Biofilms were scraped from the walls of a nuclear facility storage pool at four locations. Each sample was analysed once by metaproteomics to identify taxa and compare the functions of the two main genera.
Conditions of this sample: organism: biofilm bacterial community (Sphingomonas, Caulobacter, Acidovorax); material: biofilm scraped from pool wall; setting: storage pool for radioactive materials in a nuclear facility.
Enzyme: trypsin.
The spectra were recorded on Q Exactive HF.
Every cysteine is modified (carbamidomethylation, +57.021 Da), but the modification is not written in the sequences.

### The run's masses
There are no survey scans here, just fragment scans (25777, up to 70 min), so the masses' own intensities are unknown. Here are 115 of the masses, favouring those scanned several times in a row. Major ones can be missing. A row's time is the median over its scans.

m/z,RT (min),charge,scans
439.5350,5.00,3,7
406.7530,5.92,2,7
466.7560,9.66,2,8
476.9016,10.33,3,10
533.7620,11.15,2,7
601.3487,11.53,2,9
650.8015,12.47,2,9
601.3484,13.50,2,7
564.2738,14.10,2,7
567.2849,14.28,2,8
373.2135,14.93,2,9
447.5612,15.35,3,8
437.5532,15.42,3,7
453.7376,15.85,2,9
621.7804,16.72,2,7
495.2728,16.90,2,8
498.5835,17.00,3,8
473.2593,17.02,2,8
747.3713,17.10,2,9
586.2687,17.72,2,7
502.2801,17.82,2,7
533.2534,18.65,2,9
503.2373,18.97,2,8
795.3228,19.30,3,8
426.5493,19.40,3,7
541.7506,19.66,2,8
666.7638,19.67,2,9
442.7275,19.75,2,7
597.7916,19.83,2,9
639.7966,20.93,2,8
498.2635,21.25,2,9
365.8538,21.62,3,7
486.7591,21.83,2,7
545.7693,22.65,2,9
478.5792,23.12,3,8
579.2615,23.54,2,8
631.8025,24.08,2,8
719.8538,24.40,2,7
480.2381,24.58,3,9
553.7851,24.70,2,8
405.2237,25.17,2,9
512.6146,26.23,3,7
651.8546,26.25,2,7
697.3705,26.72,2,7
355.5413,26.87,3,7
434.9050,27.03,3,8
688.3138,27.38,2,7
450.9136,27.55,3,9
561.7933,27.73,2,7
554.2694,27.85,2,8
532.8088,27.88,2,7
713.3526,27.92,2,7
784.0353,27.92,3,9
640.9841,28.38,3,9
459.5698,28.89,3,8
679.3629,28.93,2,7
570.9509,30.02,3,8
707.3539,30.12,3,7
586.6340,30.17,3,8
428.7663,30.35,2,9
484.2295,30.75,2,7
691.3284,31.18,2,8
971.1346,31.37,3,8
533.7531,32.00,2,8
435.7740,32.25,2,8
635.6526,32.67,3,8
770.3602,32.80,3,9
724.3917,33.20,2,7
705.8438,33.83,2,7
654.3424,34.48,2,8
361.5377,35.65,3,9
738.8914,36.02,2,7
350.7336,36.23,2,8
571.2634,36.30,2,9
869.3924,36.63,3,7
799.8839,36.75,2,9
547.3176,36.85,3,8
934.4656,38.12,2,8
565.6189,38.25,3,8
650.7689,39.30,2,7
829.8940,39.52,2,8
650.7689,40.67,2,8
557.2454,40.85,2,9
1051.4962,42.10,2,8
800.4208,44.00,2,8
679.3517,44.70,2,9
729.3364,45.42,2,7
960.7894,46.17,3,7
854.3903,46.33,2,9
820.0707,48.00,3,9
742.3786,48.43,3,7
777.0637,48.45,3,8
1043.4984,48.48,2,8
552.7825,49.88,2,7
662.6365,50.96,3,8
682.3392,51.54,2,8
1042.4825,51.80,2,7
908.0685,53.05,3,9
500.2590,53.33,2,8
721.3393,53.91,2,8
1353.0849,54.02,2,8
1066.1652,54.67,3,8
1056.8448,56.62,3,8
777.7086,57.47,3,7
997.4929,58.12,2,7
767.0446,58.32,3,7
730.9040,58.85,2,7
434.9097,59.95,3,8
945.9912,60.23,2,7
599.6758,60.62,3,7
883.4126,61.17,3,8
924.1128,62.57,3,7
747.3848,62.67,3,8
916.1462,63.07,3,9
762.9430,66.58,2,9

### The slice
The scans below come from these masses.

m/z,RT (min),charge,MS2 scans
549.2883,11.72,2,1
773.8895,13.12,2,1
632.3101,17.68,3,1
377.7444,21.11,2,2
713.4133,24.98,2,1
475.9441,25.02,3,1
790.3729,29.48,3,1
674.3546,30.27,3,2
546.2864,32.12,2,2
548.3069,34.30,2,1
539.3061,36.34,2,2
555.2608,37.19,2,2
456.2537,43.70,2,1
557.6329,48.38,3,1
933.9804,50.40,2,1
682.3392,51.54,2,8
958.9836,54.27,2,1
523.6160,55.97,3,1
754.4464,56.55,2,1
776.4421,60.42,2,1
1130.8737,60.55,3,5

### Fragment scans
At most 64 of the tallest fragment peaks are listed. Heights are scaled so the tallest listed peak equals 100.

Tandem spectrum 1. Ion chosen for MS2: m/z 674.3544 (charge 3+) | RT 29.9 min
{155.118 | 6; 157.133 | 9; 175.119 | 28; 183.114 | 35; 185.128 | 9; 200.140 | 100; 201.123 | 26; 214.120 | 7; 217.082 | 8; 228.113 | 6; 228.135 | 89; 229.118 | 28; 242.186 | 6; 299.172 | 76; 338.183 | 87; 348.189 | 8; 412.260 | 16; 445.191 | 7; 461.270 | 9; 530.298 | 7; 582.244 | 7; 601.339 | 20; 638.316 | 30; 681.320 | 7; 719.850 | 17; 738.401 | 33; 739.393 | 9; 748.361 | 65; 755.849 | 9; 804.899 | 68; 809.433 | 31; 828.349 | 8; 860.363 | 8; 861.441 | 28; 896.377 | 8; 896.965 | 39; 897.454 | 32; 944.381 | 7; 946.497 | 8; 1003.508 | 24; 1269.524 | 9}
Peptide: NIAILGYGSQGHAHAQNLR picked at isotope +1
Chance of being right: 99%
Next best: -
Fragment assignments: internal IA-CO (157.133); y1+ (175.119); internal IA (185.128); a2+ (200.140); b2+ (228.135); b3+ (299.172); b4+ (412.260); y4+ (530.298); y5+ (601.339); y12++ (638.316); y13++ (719.850); y6+ (738.401); y14++ (748.361); y15++ (804.899); y7+ (809.433); y16++ (861.441); y17++ (896.965); y8+ (946.497); y9+ (1003.508)

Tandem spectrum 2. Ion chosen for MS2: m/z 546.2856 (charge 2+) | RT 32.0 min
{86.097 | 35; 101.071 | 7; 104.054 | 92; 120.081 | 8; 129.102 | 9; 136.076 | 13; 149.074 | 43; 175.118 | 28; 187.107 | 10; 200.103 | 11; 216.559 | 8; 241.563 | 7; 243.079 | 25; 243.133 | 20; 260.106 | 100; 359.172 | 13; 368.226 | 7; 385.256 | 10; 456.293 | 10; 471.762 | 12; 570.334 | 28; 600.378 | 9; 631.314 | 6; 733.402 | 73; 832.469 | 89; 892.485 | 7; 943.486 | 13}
Peptide: MQVYNAPLR
Chance of being right: 99%
Next best: -
Fragment assignments: L/I immonium (86.097); Q immonium (101.071); M immonium (104.054); Y immonium (136.076); y1+ (175.118); b2-NH3+ (243.079); b2+ (260.106); b3+ (359.172); y3-NH3+ (368.226); y3+ (385.256); y4+ (456.293); y5+ (570.334); y6+ (733.402); y7+ (832.469); y8-NH3+ (943.486)

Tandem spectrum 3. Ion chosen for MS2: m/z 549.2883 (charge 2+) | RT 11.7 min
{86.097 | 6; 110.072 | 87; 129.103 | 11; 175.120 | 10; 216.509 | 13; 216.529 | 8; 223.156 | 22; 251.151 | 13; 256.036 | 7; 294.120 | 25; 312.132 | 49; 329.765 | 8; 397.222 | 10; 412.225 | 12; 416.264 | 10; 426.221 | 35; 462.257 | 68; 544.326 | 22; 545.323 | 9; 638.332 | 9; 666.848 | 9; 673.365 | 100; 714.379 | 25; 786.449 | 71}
Peptide: SSHIEQVAAR
Chance of being right: 99%
Next best: -
Fragment assignments: L/I immonium (86.097); H immonium (110.072); y1+ (175.120); internal HI-CO (223.156); internal HI (251.151); b3-H2O+ (294.120); b3+ (312.132); y4+ (416.264); y8++ (462.257); y5+ (544.326); y6+ (673.365); y7+ (786.449)

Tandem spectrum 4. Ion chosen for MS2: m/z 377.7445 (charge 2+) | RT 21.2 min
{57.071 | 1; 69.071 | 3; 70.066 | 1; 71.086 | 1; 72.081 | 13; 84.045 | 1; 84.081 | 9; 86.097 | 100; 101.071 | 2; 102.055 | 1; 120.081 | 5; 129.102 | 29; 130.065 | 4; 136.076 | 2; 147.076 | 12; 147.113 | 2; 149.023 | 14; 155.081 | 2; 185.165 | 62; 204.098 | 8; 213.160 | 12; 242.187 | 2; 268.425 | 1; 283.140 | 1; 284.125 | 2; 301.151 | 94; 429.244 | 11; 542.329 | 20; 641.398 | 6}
Peptide: IVLKPGQ
Chance of being right: 99%
Next best: -
Fragment assignments: P immonium (70.066); V immonium (72.081); Q-NH3 immonium (84.045); K-NH3 immonium (84.081); L/I immonium (86.097); Q immonium (101.071); y1+ (147.076); internal PG (155.081); a2+ (185.165); y2+ (204.098); b2+ (213.160); internal LK (242.187); y3-H2O+ (283.140); y3-NH3+ (284.125); y3+ (301.151); y4+ (429.244); y5+ (542.329); y6+ (641.398)

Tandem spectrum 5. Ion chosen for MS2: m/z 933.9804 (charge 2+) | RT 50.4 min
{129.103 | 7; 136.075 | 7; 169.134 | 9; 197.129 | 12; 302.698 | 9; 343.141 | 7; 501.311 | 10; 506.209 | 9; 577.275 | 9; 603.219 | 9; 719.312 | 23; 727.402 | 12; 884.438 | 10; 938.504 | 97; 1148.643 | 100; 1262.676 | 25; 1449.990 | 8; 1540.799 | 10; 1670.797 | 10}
Peptide: VPMGGYNPLPNPELAAAR
Chance of being right: 90%
Next best: -
Fragment assignments: Y immonium (136.075); a2+ (169.134); b2+ (197.129); internal PMGG (343.141); y5+ (501.311); b7+ (719.312); y7+ (727.402); y17++ (884.438); y9+ (938.504); y11+ (1148.643); y12+ (1262.676); y16+ (1670.797)

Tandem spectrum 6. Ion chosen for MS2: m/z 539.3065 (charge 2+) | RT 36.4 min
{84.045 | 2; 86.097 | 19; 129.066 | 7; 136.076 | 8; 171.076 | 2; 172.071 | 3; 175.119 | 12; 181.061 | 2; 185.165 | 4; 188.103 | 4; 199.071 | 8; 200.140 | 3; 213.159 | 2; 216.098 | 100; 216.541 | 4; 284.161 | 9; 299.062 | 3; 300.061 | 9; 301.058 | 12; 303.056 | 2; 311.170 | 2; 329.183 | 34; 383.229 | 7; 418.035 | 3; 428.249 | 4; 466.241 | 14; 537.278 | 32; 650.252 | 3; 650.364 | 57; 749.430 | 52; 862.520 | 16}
Peptide: TNIVIAGYAR
Chance of being right: 99%
Next best: -
Fragment assignments: L/I immonium (86.097); internal AG (129.066); Y immonium (136.076); y1+ (175.119); internal IV-CO (185.165); a2+ (188.103); b2-NH3+ (199.071); internal IV (213.159); b2+ (216.098); b3-H2O+ (311.170); b3+ (329.183); b4+ (428.249); y4+ (466.241); y5+ (537.278); y6+ (650.364); y7+ (749.430); y8+ (862.520)

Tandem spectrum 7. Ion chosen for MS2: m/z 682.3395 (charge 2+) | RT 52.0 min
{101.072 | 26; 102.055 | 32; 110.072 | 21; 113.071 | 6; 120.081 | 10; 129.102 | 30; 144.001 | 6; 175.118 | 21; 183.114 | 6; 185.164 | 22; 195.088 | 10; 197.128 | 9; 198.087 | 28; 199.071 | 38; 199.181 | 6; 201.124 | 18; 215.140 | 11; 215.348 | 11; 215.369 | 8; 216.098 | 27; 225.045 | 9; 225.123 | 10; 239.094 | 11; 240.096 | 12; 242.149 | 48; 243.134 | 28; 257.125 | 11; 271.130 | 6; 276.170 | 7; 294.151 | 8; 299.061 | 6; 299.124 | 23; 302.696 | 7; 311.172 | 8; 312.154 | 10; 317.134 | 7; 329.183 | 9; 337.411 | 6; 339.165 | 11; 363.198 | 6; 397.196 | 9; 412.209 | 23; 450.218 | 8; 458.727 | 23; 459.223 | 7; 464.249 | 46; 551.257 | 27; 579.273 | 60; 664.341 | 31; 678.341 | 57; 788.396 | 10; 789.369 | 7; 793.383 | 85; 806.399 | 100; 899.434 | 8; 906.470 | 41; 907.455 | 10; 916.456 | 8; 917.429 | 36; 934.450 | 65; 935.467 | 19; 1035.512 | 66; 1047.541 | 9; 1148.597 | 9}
Peptide: unassigned

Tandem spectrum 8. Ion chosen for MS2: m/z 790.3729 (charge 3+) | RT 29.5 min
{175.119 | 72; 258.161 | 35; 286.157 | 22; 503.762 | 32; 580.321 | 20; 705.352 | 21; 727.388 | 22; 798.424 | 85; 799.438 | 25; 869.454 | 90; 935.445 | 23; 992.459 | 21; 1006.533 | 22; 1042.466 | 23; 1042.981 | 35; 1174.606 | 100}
Peptide: VWTNCYHAYPAHAAFGGYKR
Chance of being right: 90%
Next best: -
Fragment assignments: y1+ (175.119); a2+ (258.161); b2+ (286.157); y9++ (503.762); y5+ (580.321); y6+ (727.388); y7+ (798.424); y8+ (869.454); y9+ (1006.533); y18++ (1042.466); y11+ (1174.606)

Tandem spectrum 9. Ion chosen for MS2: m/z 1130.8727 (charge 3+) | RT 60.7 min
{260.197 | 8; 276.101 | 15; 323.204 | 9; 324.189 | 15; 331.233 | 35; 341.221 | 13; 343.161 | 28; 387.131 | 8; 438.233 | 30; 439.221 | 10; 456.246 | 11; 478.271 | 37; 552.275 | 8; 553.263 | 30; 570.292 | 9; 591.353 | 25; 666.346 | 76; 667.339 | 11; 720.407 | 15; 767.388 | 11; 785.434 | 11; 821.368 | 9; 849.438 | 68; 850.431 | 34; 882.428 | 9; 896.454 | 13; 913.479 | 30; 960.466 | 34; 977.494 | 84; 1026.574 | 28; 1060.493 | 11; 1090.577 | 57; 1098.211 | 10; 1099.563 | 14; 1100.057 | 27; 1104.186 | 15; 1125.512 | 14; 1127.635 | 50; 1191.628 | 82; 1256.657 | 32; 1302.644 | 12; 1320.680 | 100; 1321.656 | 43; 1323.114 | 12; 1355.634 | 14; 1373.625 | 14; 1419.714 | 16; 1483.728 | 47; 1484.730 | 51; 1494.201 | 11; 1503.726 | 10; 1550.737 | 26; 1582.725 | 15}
Peptide: no reliable match

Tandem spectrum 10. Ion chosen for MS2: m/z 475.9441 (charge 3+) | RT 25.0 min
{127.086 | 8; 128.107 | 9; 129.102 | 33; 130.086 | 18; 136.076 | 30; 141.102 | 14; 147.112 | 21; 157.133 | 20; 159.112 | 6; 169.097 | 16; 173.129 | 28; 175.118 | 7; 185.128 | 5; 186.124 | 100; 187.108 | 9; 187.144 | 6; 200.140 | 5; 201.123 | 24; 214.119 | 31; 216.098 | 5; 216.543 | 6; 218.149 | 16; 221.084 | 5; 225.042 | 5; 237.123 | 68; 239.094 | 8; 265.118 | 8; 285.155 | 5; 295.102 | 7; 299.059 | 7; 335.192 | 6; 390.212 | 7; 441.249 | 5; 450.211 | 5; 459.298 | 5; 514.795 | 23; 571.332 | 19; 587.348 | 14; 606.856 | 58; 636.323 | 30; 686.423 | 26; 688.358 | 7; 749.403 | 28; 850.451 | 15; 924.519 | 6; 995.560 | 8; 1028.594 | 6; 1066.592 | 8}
Peptide: NVAIALRPGSASAAK
Chance of being right: 90%
Next best: -
Fragment assignments: y1-H2O+ (129.102); y1-NH3+ (130.086); y1+ (147.112); internal AI-CO (157.133); internal AI (185.128); a2+ (186.124); y2-H2O+ (200.140); y2-NH3+ (201.123); b2+ (214.119); internal GSA (216.098); y2+ (218.149); b3+ (285.155); y11++ (514.795); y12++ (571.332); y13++ (606.856); y8+ (688.358); y11+ (1028.594)

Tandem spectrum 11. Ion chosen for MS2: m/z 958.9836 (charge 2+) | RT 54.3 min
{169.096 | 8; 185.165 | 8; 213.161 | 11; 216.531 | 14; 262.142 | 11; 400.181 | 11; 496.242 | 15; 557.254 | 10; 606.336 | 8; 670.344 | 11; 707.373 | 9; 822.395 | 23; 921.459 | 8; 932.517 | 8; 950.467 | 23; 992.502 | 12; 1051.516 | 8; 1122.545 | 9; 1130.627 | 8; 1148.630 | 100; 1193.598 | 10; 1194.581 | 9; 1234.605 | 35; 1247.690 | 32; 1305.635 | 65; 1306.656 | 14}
Peptide: VLADNVAGNAAVDFANIDK
Chance of being right: 90%
Next best: -
Fragment assignments: a2+ (185.165); b2+ (213.161); y2+ (262.142); internal ADNV (400.181); b5-NH3+ (496.242); y6+ (707.373); y7+ (822.395); y8+ (921.459); precursor-NH3++ (950.467); y9+ (992.502); b13-NH3+ (1193.598); y12+ (1234.605); y13+ (1305.635)

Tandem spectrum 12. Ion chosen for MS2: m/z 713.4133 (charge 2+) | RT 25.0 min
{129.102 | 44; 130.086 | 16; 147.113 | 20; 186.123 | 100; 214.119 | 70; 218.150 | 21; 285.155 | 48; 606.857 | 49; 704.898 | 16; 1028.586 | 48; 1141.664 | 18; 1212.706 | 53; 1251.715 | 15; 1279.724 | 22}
Same neutral mass as scan 10, in a different charge state and at about the same time. The peaks in common include scan 10's b2+, b3+, y1+, y2+, y11+ and y13++.
Peptide: NVAIALRPGSASAAK
Chance of being right: 90%
Next best: -
Fragment assignments: y1-H2O+ (129.102); y1-NH3+ (130.086); y1+ (147.113); a2+ (186.123); b2+ (214.119); y2+ (218.150); b3+ (285.155); y13++ (606.857); precursor-NH3++ (704.898); y11+ (1028.586); y12+ (1141.664); y13+ (1212.706); a14+ (1251.715); b14+ (1279.724)

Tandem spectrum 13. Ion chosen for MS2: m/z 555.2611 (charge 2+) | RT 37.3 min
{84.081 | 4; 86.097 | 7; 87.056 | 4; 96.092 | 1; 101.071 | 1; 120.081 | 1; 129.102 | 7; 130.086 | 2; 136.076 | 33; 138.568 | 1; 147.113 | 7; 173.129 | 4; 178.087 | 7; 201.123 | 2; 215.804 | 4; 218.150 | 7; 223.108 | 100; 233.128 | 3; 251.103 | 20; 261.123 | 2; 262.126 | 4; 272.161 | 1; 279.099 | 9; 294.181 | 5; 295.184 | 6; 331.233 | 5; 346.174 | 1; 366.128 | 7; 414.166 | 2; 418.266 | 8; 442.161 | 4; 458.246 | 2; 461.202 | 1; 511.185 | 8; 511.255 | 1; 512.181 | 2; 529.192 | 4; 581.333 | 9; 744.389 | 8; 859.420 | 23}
Peptide: SYDYYSLAK
Chance of being right: 99%
Next best: -
Fragment assignments: K-NH3 immonium (84.081); L/I immonium (86.097); y1-H2O+ (129.102); y1-NH3+ (130.086); Y immonium (136.076); y1+ (147.113); y2-NH3+ (201.123); y2+ (218.150); a2+ (223.108); b2+ (251.103); internal SLA (272.161); internal YD (279.099); y3+ (331.233); b3+ (366.128); internal YYS (414.166); y4+ (418.266); internal YDY (442.161); b4-H2O+ (511.185); b4+ (529.192); y5+ (581.333); y6+ (744.389); y7+ (859.420)

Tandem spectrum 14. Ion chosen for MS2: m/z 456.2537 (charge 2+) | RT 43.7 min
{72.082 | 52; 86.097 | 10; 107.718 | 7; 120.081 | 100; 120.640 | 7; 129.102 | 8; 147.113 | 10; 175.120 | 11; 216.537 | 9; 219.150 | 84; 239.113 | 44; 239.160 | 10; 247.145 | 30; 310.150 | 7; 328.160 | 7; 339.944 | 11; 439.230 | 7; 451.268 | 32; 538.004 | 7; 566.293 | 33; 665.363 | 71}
Peptide: VFVDLYR
Chance of being right: 95%
Next best: -
Fragment assignments: V immonium (72.082); L/I immonium (86.097); F immonium (120.081); y1+ (175.120); a2+ (219.150); b2+ (247.145); y3+ (451.268); y4+ (566.293); y5+ (665.363)

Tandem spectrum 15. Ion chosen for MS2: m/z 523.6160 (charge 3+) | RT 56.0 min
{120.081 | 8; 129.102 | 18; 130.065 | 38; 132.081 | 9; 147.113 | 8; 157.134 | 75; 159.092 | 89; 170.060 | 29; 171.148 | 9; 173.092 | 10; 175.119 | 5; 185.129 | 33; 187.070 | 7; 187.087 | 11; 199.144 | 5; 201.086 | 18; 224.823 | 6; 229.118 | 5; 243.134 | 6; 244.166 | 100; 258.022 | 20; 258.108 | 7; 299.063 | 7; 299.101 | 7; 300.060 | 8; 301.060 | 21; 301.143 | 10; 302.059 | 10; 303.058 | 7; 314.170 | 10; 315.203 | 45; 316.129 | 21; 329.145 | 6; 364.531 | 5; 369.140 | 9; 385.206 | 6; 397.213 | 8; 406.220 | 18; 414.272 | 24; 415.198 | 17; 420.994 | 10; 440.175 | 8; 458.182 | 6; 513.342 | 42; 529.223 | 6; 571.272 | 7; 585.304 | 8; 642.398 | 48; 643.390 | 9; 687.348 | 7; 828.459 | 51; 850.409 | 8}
Peptide: ALEAEGGLWEVVAPK
Chance of being right: 99%
Next best: -
Fragment assignments: y1-H2O+ (129.102); y1+ (147.113); a2+ (157.134); W immonium (159.092); internal VV-CO (171.148); internal EA-CO (173.092); b2+ (185.129); internal EG (187.070); internal VV (199.144); internal EA (201.086); internal EV (229.118); internal LE (243.134); y2+ (244.166); internal AEG (258.108); b3+ (314.170); y3+ (315.203); internal WE (316.129); b4+ (385.206); y7-NH3++ (406.220); y4+ (414.272); internal WEV (415.198); y5+ (513.342); b6+ (571.272); y7+ (828.459)

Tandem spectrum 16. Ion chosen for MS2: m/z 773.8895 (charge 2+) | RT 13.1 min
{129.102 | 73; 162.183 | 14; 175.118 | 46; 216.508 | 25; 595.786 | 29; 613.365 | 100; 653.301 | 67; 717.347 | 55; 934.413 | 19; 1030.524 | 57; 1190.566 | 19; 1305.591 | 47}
Peptide: IKDCCEKPIVER
Chance of being right: 99%
Next best: -
Fragment assignments: y1+ (175.118); y9++ (595.786); y5+ (613.365); y10++ (653.301); y11++ (717.347); b7+ (934.413); y8+ (1030.524); y9+ (1190.566); y10+ (1305.591)

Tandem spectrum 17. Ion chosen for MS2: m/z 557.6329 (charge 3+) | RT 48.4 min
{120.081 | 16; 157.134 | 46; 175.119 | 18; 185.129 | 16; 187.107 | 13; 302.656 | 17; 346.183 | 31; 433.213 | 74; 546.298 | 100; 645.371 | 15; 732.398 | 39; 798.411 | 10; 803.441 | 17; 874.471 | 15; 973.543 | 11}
Peptide: AINGNDIVAASVLSGNR
Chance of being right: 99%
Next best: -
Fragment assignments: a2+ (157.134); y1+ (175.119); b2+ (185.129); internal SV (187.107); y3+ (346.183); y4+ (433.213); y5+ (546.298); y6+ (645.371); y7+ (732.398); y8+ (803.441); y9+ (874.471); y10+ (973.543)

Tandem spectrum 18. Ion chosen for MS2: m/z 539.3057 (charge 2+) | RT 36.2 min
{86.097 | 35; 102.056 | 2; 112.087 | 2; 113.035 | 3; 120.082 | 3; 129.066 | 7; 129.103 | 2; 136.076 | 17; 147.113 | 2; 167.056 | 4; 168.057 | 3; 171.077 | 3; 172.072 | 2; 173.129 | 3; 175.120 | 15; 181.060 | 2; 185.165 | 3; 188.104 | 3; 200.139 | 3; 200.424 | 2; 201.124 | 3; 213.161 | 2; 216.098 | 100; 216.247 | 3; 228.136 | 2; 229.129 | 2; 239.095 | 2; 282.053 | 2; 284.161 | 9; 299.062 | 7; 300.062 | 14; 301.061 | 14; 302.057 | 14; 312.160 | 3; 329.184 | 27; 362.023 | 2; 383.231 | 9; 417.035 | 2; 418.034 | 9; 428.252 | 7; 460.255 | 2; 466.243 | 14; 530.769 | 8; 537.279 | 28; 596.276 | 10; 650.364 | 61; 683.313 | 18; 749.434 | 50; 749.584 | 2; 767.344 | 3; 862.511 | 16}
The same precursor as scan 6 and at about the same time. The peaks in common include scan 6's b3+, b4+, y1+, y4+, y5+, y6+, y7+ and y8+.
Peptide: TNIVIAGYAR
Chance of being right: 99%
Next best: -
Fragment assignments: L/I immonium (86.097); R-NH3 immonium (112.087); internal AG (129.066); Y immonium (136.076); y1+ (175.120); internal IV-CO (185.165); a2+ (188.104); internal NI-CO (200.139); internal IV (213.161); b2+ (216.098); internal NI (228.136); y2-NH3+ (229.129); b3-NH3+ (312.160); b3+ (329.184); b4+ (428.252); y4+ (466.243); y5+ (537.279); y6+ (650.364); y7+ (749.434); y8+ (862.511)

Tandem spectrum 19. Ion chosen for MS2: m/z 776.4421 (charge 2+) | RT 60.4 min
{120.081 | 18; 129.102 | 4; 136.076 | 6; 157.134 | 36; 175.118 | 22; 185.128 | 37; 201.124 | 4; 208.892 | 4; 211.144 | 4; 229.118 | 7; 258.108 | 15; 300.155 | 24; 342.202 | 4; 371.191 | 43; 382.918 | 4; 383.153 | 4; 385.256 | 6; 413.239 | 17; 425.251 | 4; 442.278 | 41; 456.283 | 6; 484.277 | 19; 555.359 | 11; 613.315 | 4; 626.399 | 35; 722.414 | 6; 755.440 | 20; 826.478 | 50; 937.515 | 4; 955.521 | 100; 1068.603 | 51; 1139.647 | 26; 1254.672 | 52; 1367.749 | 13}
Peptide: ALIDAIEAEALGPIR
Chance of being right: 99%
Next best: -
Fragment assignments: a2+ (157.134); y1+ (175.118); b2+ (185.128); internal ID-CO (201.124); internal PI (211.144); internal ID (229.118); internal IDA (300.155); internal LID (342.202); internal EALG (371.191); y3+ (385.256); b4+ (413.239); y4-NH3+ (425.251); y4+ (442.278); a5+ (456.283); b5+ (484.277); y5+ (555.359); y6+ (626.399); y7+ (755.440); y8+ (826.478); y9-H2O+ (937.515); y9+ (955.521); y10+ (1068.603); y11+ (1139.647); y12+ (1254.672); y13+ (1367.749)

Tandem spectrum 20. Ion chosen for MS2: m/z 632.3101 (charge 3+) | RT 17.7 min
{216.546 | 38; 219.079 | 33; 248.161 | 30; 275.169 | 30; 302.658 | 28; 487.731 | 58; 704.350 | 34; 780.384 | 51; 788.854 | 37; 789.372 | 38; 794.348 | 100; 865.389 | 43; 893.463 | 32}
Peptide: GRHEAQDAHLAFDGAATK
Chance of being right: 90%
Next best: -
Fragment assignments: y2+ (248.161); y8+ (780.384); b15++ (788.854); b7+ (794.348); b8+ (865.389); y9+ (893.463)

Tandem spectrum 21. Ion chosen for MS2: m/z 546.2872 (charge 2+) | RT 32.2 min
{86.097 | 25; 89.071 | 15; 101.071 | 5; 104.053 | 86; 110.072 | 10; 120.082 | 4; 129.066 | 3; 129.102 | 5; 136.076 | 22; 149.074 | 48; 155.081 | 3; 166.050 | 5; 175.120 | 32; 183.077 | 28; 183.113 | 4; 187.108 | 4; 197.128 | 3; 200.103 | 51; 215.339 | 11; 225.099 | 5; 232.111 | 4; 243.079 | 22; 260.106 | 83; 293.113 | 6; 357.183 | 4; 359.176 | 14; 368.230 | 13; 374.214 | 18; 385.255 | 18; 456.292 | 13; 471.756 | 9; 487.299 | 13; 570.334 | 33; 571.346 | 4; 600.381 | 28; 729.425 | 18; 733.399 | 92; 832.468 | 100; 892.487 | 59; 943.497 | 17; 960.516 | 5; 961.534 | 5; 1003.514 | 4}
Same precursor as scan 2 and at about the same time. Shared peaks include that scan's b2+, b3+, y1+, y3+, y4+, y5+, y6+ and y7+.
Peptide: MQVYNAPLR
Chance of being right: 99%
Next best: -
Fragment assignments: L/I immonium (86.097); Q immonium (101.071); M immonium (104.053); Y immonium (136.076); y1+ (175.120); a2+ (232.111); b2-NH3+ (243.079); b2+ (260.106); b3+ (359.176); y3-NH3+ (368.230); y3+ (385.255); y4+ (456.292); y5+ (570.334); y6+ (733.399); y7+ (832.468); y8-NH3+ (943.497); y8+ (960.516)

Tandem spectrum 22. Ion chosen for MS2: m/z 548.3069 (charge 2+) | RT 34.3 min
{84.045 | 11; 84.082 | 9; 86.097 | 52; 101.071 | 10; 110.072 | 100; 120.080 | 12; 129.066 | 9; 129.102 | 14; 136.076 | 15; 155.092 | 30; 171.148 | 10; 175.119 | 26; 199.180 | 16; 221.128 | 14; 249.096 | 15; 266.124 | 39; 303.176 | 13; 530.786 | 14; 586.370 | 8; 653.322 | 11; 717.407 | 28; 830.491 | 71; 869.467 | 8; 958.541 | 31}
Peptide: HQLMAGLGLR
Chance of being right: 90%
Next best: HQIKNQTAR (prob. 10%)
Fragment assignments, taking the likeliest candidate: Q-NH3 immonium (84.045); L/I immonium (86.097); Q immonium (101.071); H immonium (110.072); internal AG (129.066); y1+ (175.119); b2-NH3+ (249.096); b2+ (266.124); y6+ (586.370); y7+ (717.407); y8+ (830.491); y9+ (958.541)

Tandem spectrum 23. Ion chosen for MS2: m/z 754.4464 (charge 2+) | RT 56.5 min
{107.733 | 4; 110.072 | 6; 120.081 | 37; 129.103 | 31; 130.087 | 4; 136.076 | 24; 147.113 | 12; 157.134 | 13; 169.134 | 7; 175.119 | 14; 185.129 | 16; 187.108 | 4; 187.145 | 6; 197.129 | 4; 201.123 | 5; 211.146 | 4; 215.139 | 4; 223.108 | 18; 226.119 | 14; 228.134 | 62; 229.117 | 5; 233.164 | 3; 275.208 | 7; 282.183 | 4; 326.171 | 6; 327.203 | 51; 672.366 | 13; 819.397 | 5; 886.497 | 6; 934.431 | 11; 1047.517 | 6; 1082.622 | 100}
Peptide: LNVVPVTIPSLAER
Chance of being right: 85%
Next best: -
Fragment assignments: internal LA-CO (157.134); internal VP-CO (169.134); y1+ (175.119); internal LA (185.129); internal TI-CO (187.145); internal VP (197.129); internal VT (201.123); internal IP (211.146); internal TI (215.139); b2+ (228.134); b3+ (327.203); y6+ (672.366); y8+ (886.497); y10+ (1082.622)

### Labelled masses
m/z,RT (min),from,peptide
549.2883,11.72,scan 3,SSHIEQVAAR
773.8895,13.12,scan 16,IKDCCEKPIVER
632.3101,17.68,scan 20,GRHEAQDAHLAFDGAATK
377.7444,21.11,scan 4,IVLKPGQ
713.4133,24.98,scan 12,NVAIALRPGSASAAK
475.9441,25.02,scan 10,NVAIALRPGSASAAK
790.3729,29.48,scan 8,VWTNCYHAYPAHAAFGGYKR
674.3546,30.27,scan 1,NIAILGYGSQGHAHAQNLR picked at isotope +1
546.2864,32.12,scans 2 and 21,MQVYNAPLR
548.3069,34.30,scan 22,HQLMAGLGLR
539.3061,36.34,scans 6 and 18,TNIVIAGYAR
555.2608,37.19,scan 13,SYDYYSLAK
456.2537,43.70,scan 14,VFVDLYR
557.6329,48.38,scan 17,AINGNDIVAASVLSGNR
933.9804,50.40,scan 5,VPMGGYNPLPNPELAAAR
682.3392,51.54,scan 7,not assigned
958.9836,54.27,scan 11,VLADNVAGNAAVDFANIDK
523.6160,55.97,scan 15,ALEAEGGLWEVVAPK
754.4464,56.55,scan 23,LNVVPVTIPSLAER
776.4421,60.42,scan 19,ALIDAIEAEALGPIR
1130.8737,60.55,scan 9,not assigned